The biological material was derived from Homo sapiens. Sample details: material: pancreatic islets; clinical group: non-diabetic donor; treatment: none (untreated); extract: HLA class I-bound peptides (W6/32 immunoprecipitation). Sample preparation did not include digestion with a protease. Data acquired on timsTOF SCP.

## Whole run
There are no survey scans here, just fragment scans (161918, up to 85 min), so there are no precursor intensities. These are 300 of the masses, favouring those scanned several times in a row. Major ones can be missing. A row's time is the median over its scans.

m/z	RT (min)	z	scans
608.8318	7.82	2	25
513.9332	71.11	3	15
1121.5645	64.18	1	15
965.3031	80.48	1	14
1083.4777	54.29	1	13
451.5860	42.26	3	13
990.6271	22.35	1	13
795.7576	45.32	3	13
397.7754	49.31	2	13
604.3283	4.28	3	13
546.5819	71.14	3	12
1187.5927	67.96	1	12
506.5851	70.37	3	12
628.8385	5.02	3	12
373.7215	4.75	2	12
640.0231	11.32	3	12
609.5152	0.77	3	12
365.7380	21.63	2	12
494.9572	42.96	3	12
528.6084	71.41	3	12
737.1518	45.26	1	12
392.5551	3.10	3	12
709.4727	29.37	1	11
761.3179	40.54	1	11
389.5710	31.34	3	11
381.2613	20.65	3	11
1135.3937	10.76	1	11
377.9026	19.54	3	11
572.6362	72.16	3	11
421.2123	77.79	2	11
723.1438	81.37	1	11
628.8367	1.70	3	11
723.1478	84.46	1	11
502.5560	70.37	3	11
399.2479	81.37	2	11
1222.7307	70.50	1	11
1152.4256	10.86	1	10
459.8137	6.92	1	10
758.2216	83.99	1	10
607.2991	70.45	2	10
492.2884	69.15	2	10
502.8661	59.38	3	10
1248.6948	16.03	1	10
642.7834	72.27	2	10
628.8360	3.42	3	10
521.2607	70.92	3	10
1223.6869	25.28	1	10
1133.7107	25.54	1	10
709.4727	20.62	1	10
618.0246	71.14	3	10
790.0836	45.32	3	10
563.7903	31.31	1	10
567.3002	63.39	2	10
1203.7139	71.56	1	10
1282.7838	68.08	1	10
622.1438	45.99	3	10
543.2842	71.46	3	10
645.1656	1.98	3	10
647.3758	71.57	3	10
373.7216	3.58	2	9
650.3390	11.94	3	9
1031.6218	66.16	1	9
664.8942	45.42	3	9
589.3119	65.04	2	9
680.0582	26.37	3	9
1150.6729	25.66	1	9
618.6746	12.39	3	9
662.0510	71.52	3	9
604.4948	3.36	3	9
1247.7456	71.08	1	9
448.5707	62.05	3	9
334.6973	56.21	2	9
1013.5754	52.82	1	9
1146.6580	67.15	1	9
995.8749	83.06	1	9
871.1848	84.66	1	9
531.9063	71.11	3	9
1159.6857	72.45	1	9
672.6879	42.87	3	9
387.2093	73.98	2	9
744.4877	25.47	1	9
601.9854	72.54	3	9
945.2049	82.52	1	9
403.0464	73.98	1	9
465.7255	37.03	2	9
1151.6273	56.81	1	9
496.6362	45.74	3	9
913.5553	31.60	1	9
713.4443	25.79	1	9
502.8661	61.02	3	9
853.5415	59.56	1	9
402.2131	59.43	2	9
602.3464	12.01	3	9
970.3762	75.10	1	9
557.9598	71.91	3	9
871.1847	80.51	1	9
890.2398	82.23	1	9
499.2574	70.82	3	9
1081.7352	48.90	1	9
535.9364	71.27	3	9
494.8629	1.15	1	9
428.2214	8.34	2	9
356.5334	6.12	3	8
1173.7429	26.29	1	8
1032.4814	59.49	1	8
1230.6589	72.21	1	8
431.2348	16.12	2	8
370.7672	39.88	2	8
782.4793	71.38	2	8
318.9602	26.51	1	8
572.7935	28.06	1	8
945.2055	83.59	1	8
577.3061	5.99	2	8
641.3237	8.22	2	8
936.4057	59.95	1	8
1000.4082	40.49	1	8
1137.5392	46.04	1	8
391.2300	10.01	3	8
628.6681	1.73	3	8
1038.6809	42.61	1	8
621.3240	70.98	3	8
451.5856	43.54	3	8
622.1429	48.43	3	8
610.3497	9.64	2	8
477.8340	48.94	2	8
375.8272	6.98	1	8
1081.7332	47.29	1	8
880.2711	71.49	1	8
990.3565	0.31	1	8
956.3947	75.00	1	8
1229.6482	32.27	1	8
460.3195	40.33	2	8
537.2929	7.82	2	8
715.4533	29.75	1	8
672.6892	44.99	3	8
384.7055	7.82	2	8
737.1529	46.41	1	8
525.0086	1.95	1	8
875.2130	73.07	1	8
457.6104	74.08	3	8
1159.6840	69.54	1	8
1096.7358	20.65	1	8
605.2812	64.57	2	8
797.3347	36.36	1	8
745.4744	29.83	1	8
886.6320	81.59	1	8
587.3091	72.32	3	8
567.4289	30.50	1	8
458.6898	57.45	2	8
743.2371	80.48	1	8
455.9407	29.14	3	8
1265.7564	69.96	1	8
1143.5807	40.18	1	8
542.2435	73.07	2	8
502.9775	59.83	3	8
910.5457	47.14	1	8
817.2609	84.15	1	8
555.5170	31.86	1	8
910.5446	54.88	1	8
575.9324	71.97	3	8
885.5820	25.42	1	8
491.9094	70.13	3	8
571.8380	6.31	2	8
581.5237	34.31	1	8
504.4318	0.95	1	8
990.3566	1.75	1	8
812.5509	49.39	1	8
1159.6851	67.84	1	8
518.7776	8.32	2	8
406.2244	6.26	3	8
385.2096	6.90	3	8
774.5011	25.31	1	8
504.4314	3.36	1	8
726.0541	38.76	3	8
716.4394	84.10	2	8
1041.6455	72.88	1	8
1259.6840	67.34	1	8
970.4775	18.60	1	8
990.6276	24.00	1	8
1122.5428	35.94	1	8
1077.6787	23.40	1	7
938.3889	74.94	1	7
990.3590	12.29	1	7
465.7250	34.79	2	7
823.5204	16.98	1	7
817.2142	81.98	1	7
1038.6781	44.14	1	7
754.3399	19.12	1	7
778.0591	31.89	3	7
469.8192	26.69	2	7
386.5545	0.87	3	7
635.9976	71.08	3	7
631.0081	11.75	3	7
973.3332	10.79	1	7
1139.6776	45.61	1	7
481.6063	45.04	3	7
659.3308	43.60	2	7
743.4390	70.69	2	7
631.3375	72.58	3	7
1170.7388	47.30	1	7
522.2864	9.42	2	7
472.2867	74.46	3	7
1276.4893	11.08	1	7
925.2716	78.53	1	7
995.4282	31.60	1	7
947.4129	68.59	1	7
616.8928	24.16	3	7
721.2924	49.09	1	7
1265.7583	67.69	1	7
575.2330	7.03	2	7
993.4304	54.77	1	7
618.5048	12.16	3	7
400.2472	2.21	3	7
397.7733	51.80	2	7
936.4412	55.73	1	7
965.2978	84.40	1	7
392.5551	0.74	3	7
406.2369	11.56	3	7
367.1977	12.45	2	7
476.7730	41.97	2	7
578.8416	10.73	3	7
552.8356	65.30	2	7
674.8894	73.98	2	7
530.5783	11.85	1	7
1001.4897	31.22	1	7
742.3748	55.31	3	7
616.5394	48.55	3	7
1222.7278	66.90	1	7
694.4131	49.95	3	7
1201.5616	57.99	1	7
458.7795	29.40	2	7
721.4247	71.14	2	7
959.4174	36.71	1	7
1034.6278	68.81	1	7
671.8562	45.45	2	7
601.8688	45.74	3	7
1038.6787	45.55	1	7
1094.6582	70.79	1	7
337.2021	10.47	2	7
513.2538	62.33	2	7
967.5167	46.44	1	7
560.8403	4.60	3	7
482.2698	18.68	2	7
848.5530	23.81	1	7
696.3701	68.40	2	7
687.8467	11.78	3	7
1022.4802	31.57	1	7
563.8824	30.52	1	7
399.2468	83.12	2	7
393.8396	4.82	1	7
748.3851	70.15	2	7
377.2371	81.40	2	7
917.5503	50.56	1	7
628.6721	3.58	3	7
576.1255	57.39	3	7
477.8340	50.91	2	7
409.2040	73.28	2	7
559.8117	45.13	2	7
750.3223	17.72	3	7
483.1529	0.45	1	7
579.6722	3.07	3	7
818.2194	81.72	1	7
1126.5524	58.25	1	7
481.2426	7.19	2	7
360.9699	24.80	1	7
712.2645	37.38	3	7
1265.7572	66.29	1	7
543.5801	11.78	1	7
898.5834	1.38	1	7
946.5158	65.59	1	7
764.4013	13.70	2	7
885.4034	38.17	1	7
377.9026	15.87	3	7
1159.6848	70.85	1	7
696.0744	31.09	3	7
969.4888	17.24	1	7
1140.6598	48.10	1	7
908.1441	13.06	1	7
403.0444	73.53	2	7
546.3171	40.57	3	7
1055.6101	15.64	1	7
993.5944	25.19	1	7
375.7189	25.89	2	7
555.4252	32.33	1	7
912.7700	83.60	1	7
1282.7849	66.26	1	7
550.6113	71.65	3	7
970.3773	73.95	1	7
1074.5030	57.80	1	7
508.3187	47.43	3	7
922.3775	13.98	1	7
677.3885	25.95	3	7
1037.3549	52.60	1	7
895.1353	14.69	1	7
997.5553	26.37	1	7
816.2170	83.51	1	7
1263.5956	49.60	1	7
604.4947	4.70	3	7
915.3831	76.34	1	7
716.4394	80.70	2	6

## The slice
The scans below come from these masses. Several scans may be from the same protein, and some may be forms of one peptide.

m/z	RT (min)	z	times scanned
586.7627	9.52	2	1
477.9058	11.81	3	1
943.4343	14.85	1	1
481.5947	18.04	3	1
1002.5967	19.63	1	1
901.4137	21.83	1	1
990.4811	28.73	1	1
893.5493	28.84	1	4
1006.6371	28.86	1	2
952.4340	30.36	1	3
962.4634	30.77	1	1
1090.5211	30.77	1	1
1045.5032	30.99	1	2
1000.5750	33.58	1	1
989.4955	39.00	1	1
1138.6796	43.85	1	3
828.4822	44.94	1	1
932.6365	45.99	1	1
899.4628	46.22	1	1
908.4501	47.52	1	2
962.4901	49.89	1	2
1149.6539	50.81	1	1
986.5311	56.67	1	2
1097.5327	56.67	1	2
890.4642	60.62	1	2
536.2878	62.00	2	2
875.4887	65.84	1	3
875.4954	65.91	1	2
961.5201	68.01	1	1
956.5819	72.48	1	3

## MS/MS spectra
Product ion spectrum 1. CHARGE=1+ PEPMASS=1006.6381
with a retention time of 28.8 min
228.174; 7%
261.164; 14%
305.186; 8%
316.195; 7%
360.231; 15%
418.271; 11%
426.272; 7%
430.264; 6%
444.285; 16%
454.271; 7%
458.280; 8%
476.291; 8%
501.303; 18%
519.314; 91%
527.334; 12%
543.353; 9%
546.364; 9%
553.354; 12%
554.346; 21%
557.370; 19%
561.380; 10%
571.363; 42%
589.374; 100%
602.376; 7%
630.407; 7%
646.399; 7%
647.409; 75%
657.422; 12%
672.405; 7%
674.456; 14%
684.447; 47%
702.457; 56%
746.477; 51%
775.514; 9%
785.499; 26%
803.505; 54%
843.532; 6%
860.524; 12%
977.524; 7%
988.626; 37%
Proposed peptide: IFVKTLTGK (confidence 99%)
Assigned peaks: 228.174 is internal VK | 261.164 is b2 | 305.186 is y3 | 360.231 is b3 | 418.271 is y4 | 444.285 is internal KTLT | 476.291 is internal FVKT | 501.303 is y5-H2O | 519.314 is y5 | 561.380 is a5 | 571.363 is b5-H2O | 589.374 is b5 | 647.409 is y6 | 674.456 is a6 | 684.447 is b6-H2O | 702.457 is b6 | 746.477 is y7 | 775.514 is a7 | 785.499 is b7-H2O | 803.505 is b7 | 860.524 is b8 | 988.626 is precursor-H2O

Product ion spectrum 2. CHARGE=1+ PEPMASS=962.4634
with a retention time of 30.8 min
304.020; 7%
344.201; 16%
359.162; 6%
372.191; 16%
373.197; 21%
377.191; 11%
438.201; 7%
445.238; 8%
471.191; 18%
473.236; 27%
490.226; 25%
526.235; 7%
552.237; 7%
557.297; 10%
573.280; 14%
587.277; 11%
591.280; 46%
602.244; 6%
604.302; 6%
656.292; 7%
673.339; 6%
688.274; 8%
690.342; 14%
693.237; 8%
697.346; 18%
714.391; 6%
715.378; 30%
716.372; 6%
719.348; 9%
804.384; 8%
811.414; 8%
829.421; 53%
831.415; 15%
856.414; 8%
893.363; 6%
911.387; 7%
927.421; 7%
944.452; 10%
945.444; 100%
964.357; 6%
Proposed peptide: ASNVTNKND (confidence 99%)
Assigned peaks: 372.191 is b4 | 445.238 is a5 | 473.236 is b5 | 490.226 is y4 | 587.277 is b6 | 591.280 is y5 | 690.342 is y6 | 715.378 is b7 | 716.372 is b7 M+1 | 804.384 is y7 | 811.414 is b8-H2O | 829.421 is b8 | 944.452 is precursor-H2O | 945.444 is precursor-NH3

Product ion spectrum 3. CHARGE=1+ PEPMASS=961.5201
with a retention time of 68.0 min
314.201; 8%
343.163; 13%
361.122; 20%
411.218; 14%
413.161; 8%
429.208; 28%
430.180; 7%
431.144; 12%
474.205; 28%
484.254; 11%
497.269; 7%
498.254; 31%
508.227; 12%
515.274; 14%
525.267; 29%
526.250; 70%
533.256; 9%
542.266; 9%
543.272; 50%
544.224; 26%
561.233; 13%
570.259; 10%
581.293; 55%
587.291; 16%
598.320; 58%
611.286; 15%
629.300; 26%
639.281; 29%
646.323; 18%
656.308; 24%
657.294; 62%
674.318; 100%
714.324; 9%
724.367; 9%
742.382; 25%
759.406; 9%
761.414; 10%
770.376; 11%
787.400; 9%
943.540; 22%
Proposed peptide: SLLDNMIGV (confidence 99%)
Assigned peaks: 314.201 is b3 | 343.163 is internal LDN | 411.218 is b4-H2O | 474.205 is internal LDNM | 515.274 is a5 | 525.267 is b5-H2O | 526.250 is b5-NH3 | 533.256 is y5 | 543.272 is b5 | 646.323 is a6 | 656.308 is b6-H2O | 657.294 is b6-NH3 | 674.318 is b6 | 759.406 is a7 | 761.414 is y7 | 770.376 is b7-NH3 | 787.400 is b7

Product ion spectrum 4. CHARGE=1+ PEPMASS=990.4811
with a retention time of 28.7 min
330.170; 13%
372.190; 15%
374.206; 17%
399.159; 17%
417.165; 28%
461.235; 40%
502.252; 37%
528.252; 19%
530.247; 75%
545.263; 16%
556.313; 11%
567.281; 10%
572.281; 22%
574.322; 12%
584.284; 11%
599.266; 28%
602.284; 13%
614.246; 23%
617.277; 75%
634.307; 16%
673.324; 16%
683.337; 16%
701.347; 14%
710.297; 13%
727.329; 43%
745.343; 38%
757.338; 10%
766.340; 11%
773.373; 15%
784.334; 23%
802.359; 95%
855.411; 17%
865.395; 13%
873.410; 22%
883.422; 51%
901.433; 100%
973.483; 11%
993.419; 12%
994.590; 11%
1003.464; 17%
Proposed peptide: AETDLSQGVA (confidence 99%)
Assigned peaks: 330.170 is internal TDL | 372.190 is internal SQGV | 374.206 is y4 | 417.165 is b4 | 461.235 is y5 | 502.252 is a5 | 530.247 is b5 | 556.313 is y6-H2O | 574.322 is y6 | 599.266 is b6-H2O | 617.277 is b6 | 727.329 is b7-H2O | 745.343 is b7 | 773.373 is y8-NH3 | 802.359 is b8 | 883.422 is b9-H2O | 901.433 is b9

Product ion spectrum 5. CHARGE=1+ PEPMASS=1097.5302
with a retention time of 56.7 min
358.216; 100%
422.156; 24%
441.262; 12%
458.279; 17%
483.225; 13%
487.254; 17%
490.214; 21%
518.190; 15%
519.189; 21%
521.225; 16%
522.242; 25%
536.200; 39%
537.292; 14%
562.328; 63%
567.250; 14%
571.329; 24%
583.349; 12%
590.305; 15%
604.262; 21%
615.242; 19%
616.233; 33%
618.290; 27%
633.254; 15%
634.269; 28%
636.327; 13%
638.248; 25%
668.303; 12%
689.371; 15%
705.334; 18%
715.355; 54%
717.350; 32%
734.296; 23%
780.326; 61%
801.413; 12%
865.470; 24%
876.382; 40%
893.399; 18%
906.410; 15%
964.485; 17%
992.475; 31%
Proposed peptide: EEYNPFLVS (confidence 99%)
Assigned peaks: 358.216 is internal PFL | 422.156 is b3 | 518.190 is b4-H2O | 522.242 is internal YNPF | 536.200 is b4 | 562.328 is y5 | 615.242 is b5-H2O | 616.233 is b5-NH3 | 633.254 is b5 | 780.326 is b6 | 876.382 is b7-NH3 | 893.399 is b7 | 964.485 is a8 | 992.475 is b8

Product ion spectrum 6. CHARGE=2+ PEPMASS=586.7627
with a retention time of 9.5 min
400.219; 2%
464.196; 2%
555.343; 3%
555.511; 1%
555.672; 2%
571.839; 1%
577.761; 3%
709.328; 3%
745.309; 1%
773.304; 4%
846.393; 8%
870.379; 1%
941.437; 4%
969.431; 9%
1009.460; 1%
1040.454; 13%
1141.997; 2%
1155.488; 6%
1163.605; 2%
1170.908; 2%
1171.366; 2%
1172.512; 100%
Proposed peptide: YYHGDHPVAN (confidence 99%)
Assigned peaks: 400.219 is y4 | 464.196 is b3 | 577.761 is precursor-H2O++ | 709.328 is y7 | 745.309 is a6 | 773.304 is b6 | 846.393 is y8 | 870.379 is b7 | 941.437 is a8 | 969.431 is b8 | 1009.460 is y9 | 1040.454 is b9 | 1172.512 is precursor

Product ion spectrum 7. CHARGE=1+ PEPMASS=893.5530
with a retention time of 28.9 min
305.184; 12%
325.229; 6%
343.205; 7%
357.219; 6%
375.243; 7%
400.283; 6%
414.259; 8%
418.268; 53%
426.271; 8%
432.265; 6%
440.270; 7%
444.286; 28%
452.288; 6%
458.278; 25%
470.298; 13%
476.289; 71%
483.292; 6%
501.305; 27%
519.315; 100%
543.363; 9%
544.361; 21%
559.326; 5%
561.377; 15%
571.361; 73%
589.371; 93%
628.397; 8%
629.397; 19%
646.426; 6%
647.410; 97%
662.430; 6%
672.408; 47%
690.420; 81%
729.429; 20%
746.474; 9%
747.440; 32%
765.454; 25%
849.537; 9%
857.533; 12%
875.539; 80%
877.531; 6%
Relative to scan 1, this peptide measures about 113.09 Da lighter. Shared peaks include that scan's y3, y4, y5, y6 and y7. Moved by the same mass: that scan's b5 to 476.289 (b4 here), b6 to 589.371 (b5 here), b7 to 690.420 (b6 here), b8 to 747.440 (b7 here).
Proposed peptide: FVKTLTGK (confidence 99%)
Assigned peaks: 305.184 is y3 | 375.243 is b3 | 418.268 is y4 | 444.286 is internal KTLT | 458.278 is b4-H2O | 476.289 is b4 | 501.305 is y5-H2O | 519.315 is y5 | 561.377 is a5 | 571.361 is b5-H2O | 589.371 is b5 | 629.397 is y6-H2O | 647.410 is y6 | 662.430 is a6 | 672.408 is b6-H2O | 690.420 is b6 | 729.429 is b7-H2O | 746.474 is y7 | 747.440 is b7 | 875.539 is precursor-H2O

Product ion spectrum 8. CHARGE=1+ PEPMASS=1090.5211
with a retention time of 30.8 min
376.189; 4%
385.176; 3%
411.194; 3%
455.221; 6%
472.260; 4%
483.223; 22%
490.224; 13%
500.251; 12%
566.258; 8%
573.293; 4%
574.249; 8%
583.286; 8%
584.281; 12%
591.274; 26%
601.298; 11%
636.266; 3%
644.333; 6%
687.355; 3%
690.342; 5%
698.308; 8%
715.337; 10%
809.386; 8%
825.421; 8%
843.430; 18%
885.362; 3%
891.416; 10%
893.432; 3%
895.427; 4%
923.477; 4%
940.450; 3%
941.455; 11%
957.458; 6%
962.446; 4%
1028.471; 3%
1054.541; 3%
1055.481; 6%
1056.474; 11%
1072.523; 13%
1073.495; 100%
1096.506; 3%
Relative to scan 2, this peptide measures about 128.06 Da heavier. The peaks in common include scan 2's y4, y5 and y6. Moved by the same mass: scan 2's b4 to 500.251 (b5 here), b5 to 601.298 (b6 here), b6 to 715.337 (b7 here), b7 to 843.430 (b8 here), b8 to 957.458 (b9 here).
Proposed peptide: QASNVTNKND (confidence 99%)
Assigned peaks: 376.189 is y3 | 483.223 is b5-NH3 | 490.224 is y4 | 500.251 is b5 | 573.293 is a6 | 574.249 is y5-NH3 | 583.286 is b6-H2O | 591.274 is y5 | 601.298 is b6 | 690.342 is y6 | 698.308 is b7-NH3 | 715.337 is b7 | 825.421 is b8-H2O | 843.430 is b8 | 891.416 is y8 | 940.450 is b9-NH3 | 957.458 is b9 | 962.446 is y9 | 1072.523 is precursor-H2O | 1073.495 is precursor-NH3

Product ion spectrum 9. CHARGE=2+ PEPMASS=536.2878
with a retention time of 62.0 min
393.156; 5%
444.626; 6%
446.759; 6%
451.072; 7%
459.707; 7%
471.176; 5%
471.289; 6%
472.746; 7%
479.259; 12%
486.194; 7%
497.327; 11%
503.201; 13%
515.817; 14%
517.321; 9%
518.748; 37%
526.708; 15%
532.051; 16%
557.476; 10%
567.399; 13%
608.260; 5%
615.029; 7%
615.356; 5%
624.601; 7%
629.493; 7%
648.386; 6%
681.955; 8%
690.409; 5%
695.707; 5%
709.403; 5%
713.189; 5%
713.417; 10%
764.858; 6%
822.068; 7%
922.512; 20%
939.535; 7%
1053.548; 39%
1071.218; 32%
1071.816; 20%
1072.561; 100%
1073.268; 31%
Proposed peptide: unknown

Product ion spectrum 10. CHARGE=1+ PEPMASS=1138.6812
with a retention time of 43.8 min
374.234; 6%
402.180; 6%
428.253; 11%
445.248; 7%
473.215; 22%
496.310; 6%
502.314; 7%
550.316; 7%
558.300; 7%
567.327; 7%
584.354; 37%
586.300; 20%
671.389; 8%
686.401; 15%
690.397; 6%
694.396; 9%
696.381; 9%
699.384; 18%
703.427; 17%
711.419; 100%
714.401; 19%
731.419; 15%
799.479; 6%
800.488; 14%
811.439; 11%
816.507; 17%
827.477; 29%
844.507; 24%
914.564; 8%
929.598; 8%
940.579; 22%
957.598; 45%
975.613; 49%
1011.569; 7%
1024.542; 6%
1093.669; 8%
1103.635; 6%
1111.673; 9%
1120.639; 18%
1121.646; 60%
Proposed peptide: KIADRFLLY (confidence 99%)
Assigned peaks: 428.253 is b4 | 567.327 is b5-NH3 | 584.354 is b5 | 694.396 is y5-NH3 | 703.427 is a6 | 711.419 is y5 | 714.401 is b6-NH3 | 731.419 is b6 | 816.507 is a7 | 827.477 is b7-NH3 | 844.507 is b7 | 929.598 is a8 | 940.579 is b8-NH3 | 957.598 is b8 | 1120.639 is precursor-H2O | 1121.646 is precursor-NH3

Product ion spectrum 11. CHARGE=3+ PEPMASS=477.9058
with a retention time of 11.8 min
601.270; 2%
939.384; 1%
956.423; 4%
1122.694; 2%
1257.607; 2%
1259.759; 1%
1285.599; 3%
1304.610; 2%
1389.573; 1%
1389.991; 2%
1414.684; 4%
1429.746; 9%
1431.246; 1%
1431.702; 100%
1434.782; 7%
Proposed peptide: REWEEAERQAK (confidence 60%)
Assigned peaks: 601.270 is b4 | 1257.607 is y10-H2O | 1285.599 is b10 | 1431.702 is precursor

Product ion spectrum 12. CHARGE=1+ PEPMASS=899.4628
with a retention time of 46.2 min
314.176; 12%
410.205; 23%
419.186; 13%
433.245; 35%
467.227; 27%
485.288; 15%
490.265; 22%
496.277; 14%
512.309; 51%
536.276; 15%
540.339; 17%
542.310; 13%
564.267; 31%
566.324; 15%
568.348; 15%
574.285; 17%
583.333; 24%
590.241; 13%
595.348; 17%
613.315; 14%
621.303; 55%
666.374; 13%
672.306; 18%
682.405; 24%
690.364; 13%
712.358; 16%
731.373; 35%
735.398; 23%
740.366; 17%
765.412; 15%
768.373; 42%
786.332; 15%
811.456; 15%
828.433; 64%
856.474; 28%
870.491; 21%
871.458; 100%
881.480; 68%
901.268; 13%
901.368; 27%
Proposed peptide: APPSGGPGFL (confidence 99%)
Assigned peaks: 410.205 is b5 | 433.245 is y4 | 467.227 is b6 | 490.265 is y5 | 621.303 is b8 | 731.373 is y8 | 740.366 is a9 | 768.373 is b9 | 828.433 is y9

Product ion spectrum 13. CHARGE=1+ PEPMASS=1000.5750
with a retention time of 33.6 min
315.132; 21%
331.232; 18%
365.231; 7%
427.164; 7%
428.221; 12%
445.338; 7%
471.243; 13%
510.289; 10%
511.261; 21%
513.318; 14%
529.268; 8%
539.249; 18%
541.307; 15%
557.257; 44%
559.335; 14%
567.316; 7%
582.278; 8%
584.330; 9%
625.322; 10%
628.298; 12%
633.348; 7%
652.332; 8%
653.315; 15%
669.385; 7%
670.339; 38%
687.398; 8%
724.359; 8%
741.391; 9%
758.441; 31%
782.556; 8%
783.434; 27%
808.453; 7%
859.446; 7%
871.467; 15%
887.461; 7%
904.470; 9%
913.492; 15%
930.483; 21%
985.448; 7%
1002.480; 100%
Proposed peptide: LEAQDLIAK (confidence 99%)
Assigned peaks: 315.132 is internal AQD | 331.232 is y3 | 539.249 is b5-H2O | 557.257 is b5 | 559.335 is y5 | 652.332 is b6-H2O | 653.315 is b6-NH3 | 669.385 is y6-H2O | 670.339 is b6 | 687.398 is y6 | 741.391 is y7-NH3 | 758.441 is y7 | 783.434 is b7 | 887.461 is y8

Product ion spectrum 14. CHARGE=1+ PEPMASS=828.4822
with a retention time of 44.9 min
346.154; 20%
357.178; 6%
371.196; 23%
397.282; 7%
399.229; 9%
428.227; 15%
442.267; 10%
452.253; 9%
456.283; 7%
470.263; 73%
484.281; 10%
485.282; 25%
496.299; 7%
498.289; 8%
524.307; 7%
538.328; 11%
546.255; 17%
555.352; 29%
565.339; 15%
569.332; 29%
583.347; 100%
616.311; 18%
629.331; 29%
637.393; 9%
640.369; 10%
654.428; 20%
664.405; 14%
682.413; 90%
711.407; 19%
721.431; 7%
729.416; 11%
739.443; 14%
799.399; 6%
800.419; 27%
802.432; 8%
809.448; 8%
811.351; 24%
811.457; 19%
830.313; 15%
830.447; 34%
Proposed peptide: VLAGELVGA (confidence 99%)
Assigned peaks: 371.196 is internal LAGE | 399.229 is internal GELV | 442.267 is a5 | 452.253 is b5-H2O | 470.263 is b5 | 555.352 is a6 | 565.339 is b6-H2O | 583.347 is b6 | 654.428 is a7 | 664.405 is b7-H2O | 682.413 is b7 | 711.407 is y8-H2O | 721.431 is b8-H2O | 729.416 is y8 | 739.443 is b8 | 811.457 is precursor-NH3

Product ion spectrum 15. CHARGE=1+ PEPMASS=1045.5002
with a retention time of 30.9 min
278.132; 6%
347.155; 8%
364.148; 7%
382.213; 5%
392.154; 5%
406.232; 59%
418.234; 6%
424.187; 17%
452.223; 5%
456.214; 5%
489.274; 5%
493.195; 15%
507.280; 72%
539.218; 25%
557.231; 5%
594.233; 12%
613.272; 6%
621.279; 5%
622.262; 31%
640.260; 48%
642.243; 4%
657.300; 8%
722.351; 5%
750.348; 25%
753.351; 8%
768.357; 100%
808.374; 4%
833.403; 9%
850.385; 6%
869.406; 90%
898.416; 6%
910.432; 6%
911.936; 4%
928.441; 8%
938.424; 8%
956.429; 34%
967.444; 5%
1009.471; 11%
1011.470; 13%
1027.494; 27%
Proposed peptide: FEFDTKTSA (confidence 99%)
Assigned peaks: 278.132 is y3 | 364.148 is internal FDT | 406.232 is y4 | 418.234 is internal TKTS | 424.187 is b3 | 489.274 is y5-H2O | 493.195 is internal EFDT | 507.280 is y5 | 539.218 is b4 | 622.262 is b5-H2O | 640.260 is b5 | 750.348 is b6-H2O | 768.357 is b6 | 869.406 is b7 | 898.416 is y8 | 928.441 is a8 | 938.424 is b8-H2O | 956.429 is b8 | 1027.494 is precursor-H2O

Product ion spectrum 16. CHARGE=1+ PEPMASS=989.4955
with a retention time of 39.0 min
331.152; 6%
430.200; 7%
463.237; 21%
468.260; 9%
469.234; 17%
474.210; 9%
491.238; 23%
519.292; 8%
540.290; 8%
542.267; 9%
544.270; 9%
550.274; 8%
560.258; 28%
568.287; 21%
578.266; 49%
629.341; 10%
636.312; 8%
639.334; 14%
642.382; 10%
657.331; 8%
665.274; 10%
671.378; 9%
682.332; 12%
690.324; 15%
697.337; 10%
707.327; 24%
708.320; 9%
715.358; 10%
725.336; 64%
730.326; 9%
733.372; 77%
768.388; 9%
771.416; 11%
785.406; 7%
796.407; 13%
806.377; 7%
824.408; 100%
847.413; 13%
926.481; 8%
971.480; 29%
Proposed peptide: AANPHSFVF (confidence 99%)
Assigned peaks: 463.237 is a5 | 474.210 is b5-NH3 | 491.238 is b5 | 550.274 is a6 | 560.258 is b6-H2O | 568.287 is internal PHSFV | 578.266 is b6 | 636.312 is y5 | 697.337 is a7 | 707.327 is b7-H2O | 708.320 is b7-NH3 | 715.358 is y6-H2O | 725.336 is b7 | 733.372 is y6 | 796.407 is a8 | 824.408 is b8 | 847.413 is y7 | 971.480 is precursor-H2O

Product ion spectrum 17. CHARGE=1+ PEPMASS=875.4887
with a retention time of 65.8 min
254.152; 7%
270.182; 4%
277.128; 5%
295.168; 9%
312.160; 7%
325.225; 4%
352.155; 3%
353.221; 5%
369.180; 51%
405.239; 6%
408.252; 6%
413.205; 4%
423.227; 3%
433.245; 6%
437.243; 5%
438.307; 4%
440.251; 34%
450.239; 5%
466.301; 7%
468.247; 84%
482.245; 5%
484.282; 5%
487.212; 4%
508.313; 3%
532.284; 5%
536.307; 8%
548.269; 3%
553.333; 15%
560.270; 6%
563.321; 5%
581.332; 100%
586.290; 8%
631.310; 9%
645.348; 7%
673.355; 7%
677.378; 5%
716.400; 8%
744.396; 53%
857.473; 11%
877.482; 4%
Proposed peptide: DPVGVLYI (confidence 99%)
Assigned peaks: 254.152 is internal PVG | 270.182 is internal GVL | 295.168 is y2 | 312.160 is b3 | 353.221 is internal PVGV | 369.180 is b4 | 408.252 is y3 | 433.245 is internal GVLY | 440.251 is a5 | 450.239 is b5-H2O | 466.301 is internal PVGVL | 468.247 is b5 | 553.333 is a6 | 563.321 is b6-H2O | 581.332 is b6 | 716.400 is a7 | 744.396 is b7 | 857.473 is precursor-H2O

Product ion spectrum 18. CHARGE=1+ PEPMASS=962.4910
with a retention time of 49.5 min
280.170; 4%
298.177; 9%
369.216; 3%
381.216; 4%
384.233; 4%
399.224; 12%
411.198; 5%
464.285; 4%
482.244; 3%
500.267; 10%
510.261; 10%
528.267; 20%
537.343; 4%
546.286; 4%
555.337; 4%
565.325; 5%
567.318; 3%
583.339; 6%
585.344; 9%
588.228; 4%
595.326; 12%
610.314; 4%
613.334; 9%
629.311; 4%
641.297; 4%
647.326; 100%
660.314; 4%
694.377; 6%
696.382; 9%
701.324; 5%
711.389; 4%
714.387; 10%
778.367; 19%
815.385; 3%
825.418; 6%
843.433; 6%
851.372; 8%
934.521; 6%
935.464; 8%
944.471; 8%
Proposed peptide: ALMPSLTET (confidence 99%)
Assigned peaks: 280.170 is internal PSL-H2O | 298.177 is internal PSL | 399.224 is internal PSLT | 482.244 is b5-H2O | 528.267 is internal PSLTE | 585.344 is a6 | 595.326 is b6-H2O | 613.334 is b6 | 629.311 is y6-H2O | 647.326 is y6 | 696.382 is b7-H2O | 714.387 is b7 | 778.367 is y7 | 825.418 is b8-H2O | 843.433 is b8 | 944.471 is precursor-H2O

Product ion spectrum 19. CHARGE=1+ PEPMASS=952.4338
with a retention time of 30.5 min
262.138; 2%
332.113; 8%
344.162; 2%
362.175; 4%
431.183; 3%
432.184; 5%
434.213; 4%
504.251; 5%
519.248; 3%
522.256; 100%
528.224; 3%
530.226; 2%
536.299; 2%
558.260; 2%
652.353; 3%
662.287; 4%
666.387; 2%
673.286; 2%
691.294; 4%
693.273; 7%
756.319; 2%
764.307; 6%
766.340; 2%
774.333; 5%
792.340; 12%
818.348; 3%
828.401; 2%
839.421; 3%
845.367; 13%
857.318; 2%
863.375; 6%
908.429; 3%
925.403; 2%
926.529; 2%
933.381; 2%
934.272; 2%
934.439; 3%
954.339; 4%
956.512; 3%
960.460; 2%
Proposed peptide: SEDVPYTAA (confidence 99%)
Assigned peaks: 262.138 is y3 | 332.113 is b3 | 344.162 is internal PYT-H2O | 362.175 is internal PYT | 431.183 is b4 | 504.251 is y5-H2O | 522.256 is y5 | 528.224 is b5 | 673.286 is b6-H2O | 691.294 is b6 | 774.333 is b7-H2O | 792.340 is b7 | 845.367 is b8-H2O | 863.375 is b8 | 934.439 is precursor-H2O

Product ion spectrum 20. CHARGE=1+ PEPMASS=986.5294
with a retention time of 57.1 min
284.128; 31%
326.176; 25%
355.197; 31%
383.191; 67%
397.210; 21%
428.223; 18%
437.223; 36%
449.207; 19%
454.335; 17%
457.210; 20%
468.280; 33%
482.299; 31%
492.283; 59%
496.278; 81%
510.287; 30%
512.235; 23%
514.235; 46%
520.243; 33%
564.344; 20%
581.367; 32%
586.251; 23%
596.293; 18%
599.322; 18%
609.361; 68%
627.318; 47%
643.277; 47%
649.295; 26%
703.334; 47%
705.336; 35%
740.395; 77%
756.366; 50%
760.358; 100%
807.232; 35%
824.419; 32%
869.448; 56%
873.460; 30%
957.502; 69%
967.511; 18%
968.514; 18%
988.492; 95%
Proposed peptide: ILGPEVMEV (confidence 99%)
Assigned peaks: 284.128 is internal GPE | 326.176 is internal PEV | 383.191 is internal GPEV | 397.210 is internal LGPE | 457.210 is internal PEVM | 482.299 is a5 | 492.283 is b5-H2O | 510.287 is b5 | 581.367 is a6 | 586.251 is internal PEVME | 609.361 is b6 | 703.334 is y6 | 740.395 is b7 | 760.358 is y7 | 869.448 is b8 | 873.460 is y8 | 968.514 is precursor-H2O

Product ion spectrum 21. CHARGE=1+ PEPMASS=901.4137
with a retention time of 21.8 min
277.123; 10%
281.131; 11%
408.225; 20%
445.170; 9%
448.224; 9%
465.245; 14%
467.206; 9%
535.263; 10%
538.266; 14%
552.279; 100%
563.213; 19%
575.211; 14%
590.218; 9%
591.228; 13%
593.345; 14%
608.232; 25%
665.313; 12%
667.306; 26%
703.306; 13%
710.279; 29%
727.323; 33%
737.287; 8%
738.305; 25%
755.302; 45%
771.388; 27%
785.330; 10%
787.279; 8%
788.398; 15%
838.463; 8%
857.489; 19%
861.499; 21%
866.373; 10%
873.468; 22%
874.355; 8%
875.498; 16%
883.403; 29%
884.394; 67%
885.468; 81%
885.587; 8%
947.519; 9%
Proposed peptide: YADSGNFK (confidence 99%)
Assigned peaks: 408.225 is y3 | 448.224 is y4-NH3 | 465.245 is y4 | 552.279 is y5 | 590.218 is b6-H2O | 608.232 is b6 | 667.306 is y6 | 737.287 is b7-H2O | 755.302 is b7 | 883.403 is precursor-H2O

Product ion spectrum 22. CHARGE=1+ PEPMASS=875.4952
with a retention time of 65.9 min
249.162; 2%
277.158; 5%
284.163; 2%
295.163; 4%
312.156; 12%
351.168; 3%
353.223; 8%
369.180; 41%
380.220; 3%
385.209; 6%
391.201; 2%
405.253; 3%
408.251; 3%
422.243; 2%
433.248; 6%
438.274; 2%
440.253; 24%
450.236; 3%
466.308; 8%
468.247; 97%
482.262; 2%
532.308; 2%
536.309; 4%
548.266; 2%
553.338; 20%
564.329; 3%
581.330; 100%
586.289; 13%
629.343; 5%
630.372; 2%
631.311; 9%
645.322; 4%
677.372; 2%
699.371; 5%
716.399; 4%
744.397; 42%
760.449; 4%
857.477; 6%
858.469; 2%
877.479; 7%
The same precursor as scan 17 and at about the same time. The peaks in common include scan 17's b3, b4, b5, b6, b7, y2 and y3.
Proposed peptide: DPVGVLYI (confidence 99%)
Assigned peaks: 277.158 is y2-H2O | 284.163 is a3 | 295.163 is y2 | 312.156 is b3 | 351.168 is b4-H2O | 353.223 is internal PVGV | 369.180 is b4 | 408.251 is y3 | 433.248 is internal GVLY | 440.253 is a5 | 450.236 is b5-H2O | 466.308 is internal PVGVL | 468.247 is b5 | 553.338 is a6 | 564.329 is y5 | 581.330 is b6 | 716.399 is a7 | 744.397 is b7 | 760.449 is y7 | 857.477 is precursor-H2O | 858.469 is precursor-NH3

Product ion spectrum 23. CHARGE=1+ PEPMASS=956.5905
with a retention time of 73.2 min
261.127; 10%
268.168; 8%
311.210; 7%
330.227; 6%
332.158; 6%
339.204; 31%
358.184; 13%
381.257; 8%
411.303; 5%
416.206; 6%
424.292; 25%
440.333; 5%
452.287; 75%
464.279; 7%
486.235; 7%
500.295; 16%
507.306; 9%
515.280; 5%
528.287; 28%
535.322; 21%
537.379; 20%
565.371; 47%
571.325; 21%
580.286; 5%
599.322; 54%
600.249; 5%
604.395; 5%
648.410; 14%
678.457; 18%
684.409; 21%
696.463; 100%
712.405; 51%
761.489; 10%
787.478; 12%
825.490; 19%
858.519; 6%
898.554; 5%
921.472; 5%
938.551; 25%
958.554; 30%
Proposed peptide: M[Oxidation]LPGLALLL (confidence 90%); LM[Oxidation]PIQILL (confidence 5%)
Assigned peaks (top candidate): 261.127 is b2 | 268.168 is internal LPG | 339.204 is internal PGLA | 358.184 is b3 | 411.303 is y4-H2O | 452.287 is internal PGLAL | 500.295 is a5 | 528.287 is b5 | 535.322 is b6-CH4SO | 565.371 is internal PGLALL | 571.325 is a6 | 599.322 is b6 | 648.410 is b7-CH4SO | 684.409 is a7 | 696.463 is y7 | 712.405 is b7 | 761.489 is b8-CH4SO | 825.490 is b8

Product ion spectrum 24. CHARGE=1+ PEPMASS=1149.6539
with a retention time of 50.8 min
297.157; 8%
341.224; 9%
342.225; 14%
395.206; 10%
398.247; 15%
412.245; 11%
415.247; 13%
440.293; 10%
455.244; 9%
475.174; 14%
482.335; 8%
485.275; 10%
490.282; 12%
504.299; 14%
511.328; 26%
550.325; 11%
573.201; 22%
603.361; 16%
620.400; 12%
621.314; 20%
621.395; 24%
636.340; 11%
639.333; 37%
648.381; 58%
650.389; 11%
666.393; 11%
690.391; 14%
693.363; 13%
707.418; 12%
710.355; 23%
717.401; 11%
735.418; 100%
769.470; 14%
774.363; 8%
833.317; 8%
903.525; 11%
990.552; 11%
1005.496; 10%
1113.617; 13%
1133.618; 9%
Proposed peptide: VQLVAHSPWL (confidence 99%)
Assigned peaks: 341.224 is b3 | 395.206 is internal VAHS | 415.247 is y3 | 440.293 is b4 | 511.328 is b5 | 620.400 is a6 | 621.314 is y5-H2O | 639.333 is y5 | 648.381 is b6 | 707.418 is a7 | 710.355 is y6 | 717.401 is b7-H2O | 735.418 is b7

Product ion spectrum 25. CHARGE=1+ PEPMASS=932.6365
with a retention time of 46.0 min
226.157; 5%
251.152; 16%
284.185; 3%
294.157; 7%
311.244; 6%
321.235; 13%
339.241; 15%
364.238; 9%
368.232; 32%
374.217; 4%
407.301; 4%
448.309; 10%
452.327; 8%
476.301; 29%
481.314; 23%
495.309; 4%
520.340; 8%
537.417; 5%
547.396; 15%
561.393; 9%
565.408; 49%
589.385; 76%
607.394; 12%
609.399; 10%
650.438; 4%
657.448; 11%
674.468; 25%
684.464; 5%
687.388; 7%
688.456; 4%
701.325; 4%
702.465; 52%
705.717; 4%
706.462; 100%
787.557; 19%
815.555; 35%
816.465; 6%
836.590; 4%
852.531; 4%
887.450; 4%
Proposed peptide: LLPKLHIV (confidence 99%)
Assigned peaks: 226.157 is internal PK | 251.152 is internal LH | 339.241 is internal LPK | 364.238 is internal LHI | 368.232 is y3 | 452.327 is b4 | 476.301 is internal PKLH | 481.314 is y4 | 537.417 is a5 | 547.396 is b5-H2O | 565.408 is b5 | 589.385 is internal PKLHI | 609.399 is y5 | 674.468 is a6 | 684.464 is b6-H2O | 702.465 is b6 | 706.462 is y6 | 787.557 is a7 | 815.555 is b7

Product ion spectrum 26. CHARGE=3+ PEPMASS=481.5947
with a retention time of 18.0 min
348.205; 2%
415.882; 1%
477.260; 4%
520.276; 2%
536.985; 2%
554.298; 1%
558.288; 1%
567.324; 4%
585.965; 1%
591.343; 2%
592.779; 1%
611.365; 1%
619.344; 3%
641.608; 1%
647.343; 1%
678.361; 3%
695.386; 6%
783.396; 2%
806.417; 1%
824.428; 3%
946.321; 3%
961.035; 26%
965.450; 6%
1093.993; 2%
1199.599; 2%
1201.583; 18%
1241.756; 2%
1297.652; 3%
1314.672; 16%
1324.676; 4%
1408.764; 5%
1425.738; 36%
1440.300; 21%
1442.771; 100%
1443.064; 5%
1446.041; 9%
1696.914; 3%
Proposed peptide: KIYDVEQTRYK (confidence 99%)
Assigned peaks: 520.276 is b4 | 558.288 is b9-H2O++ | 567.324 is y4 | 591.343 is a5 | 592.779 is y9-NH3++ | 619.344 is b5 | 678.361 is y5-NH3 | 695.386 is y5 | 806.417 is y6-H2O | 824.428 is y6 | 1201.583 is y9 | 1297.652 is y10-NH3 | 1314.672 is y10 | 1442.771 is precursor

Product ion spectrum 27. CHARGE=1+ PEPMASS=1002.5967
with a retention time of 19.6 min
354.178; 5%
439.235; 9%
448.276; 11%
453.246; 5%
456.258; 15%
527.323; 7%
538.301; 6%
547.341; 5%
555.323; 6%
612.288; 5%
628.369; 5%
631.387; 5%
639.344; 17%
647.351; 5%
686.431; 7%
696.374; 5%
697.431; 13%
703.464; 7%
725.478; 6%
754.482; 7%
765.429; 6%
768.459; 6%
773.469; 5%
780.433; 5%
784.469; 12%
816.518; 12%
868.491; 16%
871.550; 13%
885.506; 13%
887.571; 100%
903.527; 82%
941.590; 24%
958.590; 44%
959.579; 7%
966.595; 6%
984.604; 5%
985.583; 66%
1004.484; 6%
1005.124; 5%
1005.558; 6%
Proposed peptide: DAIRVTKTV (confidence 99%)
Assigned peaks: 439.235 is b4-NH3 | 448.276 is y4 | 456.258 is b4 | 527.323 is a5 | 538.301 is b5-NH3 | 547.341 is y5 | 555.323 is b5 | 639.344 is b6-NH3 | 686.431 is y6-NH3 | 703.464 is y6 | 784.469 is b7 | 816.518 is y7 | 868.491 is b8-NH3 | 885.506 is b8 | 887.571 is y8 | 984.604 is precursor-H2O | 985.583 is precursor-NH3

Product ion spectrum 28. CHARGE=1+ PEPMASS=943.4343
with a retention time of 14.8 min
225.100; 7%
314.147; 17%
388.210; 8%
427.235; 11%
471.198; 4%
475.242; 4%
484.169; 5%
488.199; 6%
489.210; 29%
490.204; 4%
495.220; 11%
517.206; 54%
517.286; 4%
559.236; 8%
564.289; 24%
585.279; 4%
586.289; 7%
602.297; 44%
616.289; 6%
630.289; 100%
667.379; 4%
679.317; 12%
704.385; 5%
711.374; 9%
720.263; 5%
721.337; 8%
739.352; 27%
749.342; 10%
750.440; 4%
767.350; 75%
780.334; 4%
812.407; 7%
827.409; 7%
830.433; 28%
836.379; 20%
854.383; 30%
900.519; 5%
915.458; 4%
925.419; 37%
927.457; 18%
Proposed peptide: YTDHLHSA (confidence 99%)
Assigned peaks: 225.100 is internal HS | 314.147 is y3 | 388.210 is internal HLH | 427.235 is y4 | 475.242 is internal HLHS | 489.210 is a4 | 517.206 is b4 | 564.289 is y5 | 602.297 is a5 | 630.289 is b5 | 679.317 is y6 | 739.352 is a6 | 749.342 is b6-H2O | 767.350 is b6 | 836.379 is b7-H2O | 854.383 is b7 | 925.419 is precursor-H2O

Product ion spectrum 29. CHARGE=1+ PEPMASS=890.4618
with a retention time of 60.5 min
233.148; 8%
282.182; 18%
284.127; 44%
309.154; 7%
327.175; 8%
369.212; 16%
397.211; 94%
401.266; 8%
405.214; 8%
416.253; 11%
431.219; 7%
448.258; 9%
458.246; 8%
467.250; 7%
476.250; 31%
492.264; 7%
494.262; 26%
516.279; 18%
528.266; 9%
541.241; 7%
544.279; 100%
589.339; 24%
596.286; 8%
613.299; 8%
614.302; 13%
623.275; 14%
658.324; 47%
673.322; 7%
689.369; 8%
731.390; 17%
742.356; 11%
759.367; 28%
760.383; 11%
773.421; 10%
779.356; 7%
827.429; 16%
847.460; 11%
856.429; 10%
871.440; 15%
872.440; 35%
Proposed peptide: DPALFNTI (confidence 99%)
Assigned peaks: 233.148 is y2 | 282.182 is internal PAL | 284.127 is b3 | 369.212 is a4 | 397.211 is b4 | 476.250 is y4-H2O | 494.262 is y4 | 516.279 is a5 | 544.279 is b5 | 589.339 is y5-H2O | 658.324 is b6 | 742.356 is b7-NH3 | 759.367 is b7 | 760.383 is b7 M+1 | 872.440 is precursor-H2O

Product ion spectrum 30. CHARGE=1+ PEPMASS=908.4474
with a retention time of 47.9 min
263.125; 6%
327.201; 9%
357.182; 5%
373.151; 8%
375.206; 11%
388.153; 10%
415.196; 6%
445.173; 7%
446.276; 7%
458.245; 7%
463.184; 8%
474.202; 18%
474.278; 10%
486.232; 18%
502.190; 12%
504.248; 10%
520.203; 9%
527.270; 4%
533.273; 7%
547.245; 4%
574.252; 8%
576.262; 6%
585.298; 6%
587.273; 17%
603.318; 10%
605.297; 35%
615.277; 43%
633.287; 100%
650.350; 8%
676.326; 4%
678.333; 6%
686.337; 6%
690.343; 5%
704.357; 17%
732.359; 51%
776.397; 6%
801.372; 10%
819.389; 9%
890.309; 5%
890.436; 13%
Proposed peptide: EEFGGLVSA (confidence 99%)
Assigned peaks: 327.201 is internal GGLV | 375.206 is internal FGGL | 445.173 is b4-H2O | 463.184 is b4 | 502.190 is b5-H2O | 520.203 is b5 | 605.297 is a6 | 615.277 is b6-H2O | 633.287 is b6 | 650.350 is y7 | 704.357 is a7 | 732.359 is b7 | 801.372 is b8-H2O | 819.389 is b8 | 890.436 is precursor-H2O

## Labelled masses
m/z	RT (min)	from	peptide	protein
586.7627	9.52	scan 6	YYHGDHPVAN	C4A (or a close relative)
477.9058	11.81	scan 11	REWEEAERQAK (uncertain)	APP, if the peptide is right
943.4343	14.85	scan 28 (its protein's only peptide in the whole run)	YTDHLHSA	UBP1 (rests on one peptide)
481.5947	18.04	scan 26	KIYDVEQTRYK	IQGAP2
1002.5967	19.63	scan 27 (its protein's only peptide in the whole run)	DAIRVTKTV	WDR11 (rests on one peptide)
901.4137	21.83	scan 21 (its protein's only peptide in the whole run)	YADSGNFK	FEM1C (rests on one peptide)
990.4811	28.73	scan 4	AETDLSQGVA	ESYT1
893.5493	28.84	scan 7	FVKTLTGK	UBA52 (or a close relative)
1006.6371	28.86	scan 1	IFVKTLTGK	UBA52 (or a close relative)
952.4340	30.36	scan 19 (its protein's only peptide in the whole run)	SEDVPYTAA	ATP6AP1 (rests on one peptide)
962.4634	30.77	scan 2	ASNVTNKND	RALY
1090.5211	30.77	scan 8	QASNVTNKND	RALY
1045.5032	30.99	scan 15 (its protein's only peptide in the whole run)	FEFDTKTSA	UCHL5 (rests on one peptide)
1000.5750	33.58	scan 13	LEAQDLIAK	ESYT1
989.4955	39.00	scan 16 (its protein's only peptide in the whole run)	AANPHSFVF	PPAN (rests on one peptide)
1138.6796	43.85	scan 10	KIADRFLLY	LMO4
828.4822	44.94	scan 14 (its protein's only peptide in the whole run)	VLAGELVGA	ARMCX6 (rests on one peptide)
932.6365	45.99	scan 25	LLPKLHIV	CLIC4 (or a close relative)
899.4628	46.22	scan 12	APPSGGPGFL	C4A (or a close relative)
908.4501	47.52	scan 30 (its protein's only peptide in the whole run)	EEFGGLVSA	WDFY3 (rests on one peptide)
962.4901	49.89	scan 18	ALMPSLTET	APP
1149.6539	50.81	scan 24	VQLVAHSPWL	C4A (or a close relative)
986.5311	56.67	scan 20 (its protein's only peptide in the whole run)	ILGPEVMEV	MORN1 (rests on one peptide)
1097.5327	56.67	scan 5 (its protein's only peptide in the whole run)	EEYNPFLVS	SCNN1G (rests on one peptide)
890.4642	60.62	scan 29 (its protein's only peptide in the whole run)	DPALFNTI	VTA1 (rests on one peptide)
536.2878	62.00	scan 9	unassigned	-
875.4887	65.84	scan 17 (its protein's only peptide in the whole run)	DPVGVLYI	JKAMP (rests on one peptide)
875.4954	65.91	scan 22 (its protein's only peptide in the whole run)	DPVGVLYI	JKAMP (rests on one peptide)
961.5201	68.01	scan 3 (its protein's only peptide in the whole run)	SLLDNMIGV	MYO1B (rests on one peptide)
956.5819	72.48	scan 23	M[Oxidation]LPGLALLL	APP

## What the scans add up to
- Scans 1 and 7: 2 peptides of Ubiquitin-ribosomal protein eL40 fusion protein (UBA52, P62987). These scans cover residues 3-11 of its 128 residues. Each could also come from a close relative.
- Scans 2 and 8: 2 peptides of RNA-binding protein Raly (RALY, Q9UKM9). These scans cover residues 6-15 of its 306 residues.
- Scans 4 and 13: 2 peptides of Extended synaptotagmin-1 (ESYT1, Q9BSJ8). These scans cover residues 654-662 and 1081-1090 of its 1104 residues.
- Scans 6, 12 and 24: 3 peptides of Complement C4-A (C4A, P0C0L4). These scans cover residues 108-117, 464-473 and 547-556 of its 1744 residues. Each could also come from a close relative.
- Scans 18 and 23: 2 peptides of Amyloid-beta precursor protein (APP, P05067). These scans cover residues 1-9 and 592-600 of its 770 residues. Scan 11 may belong here too.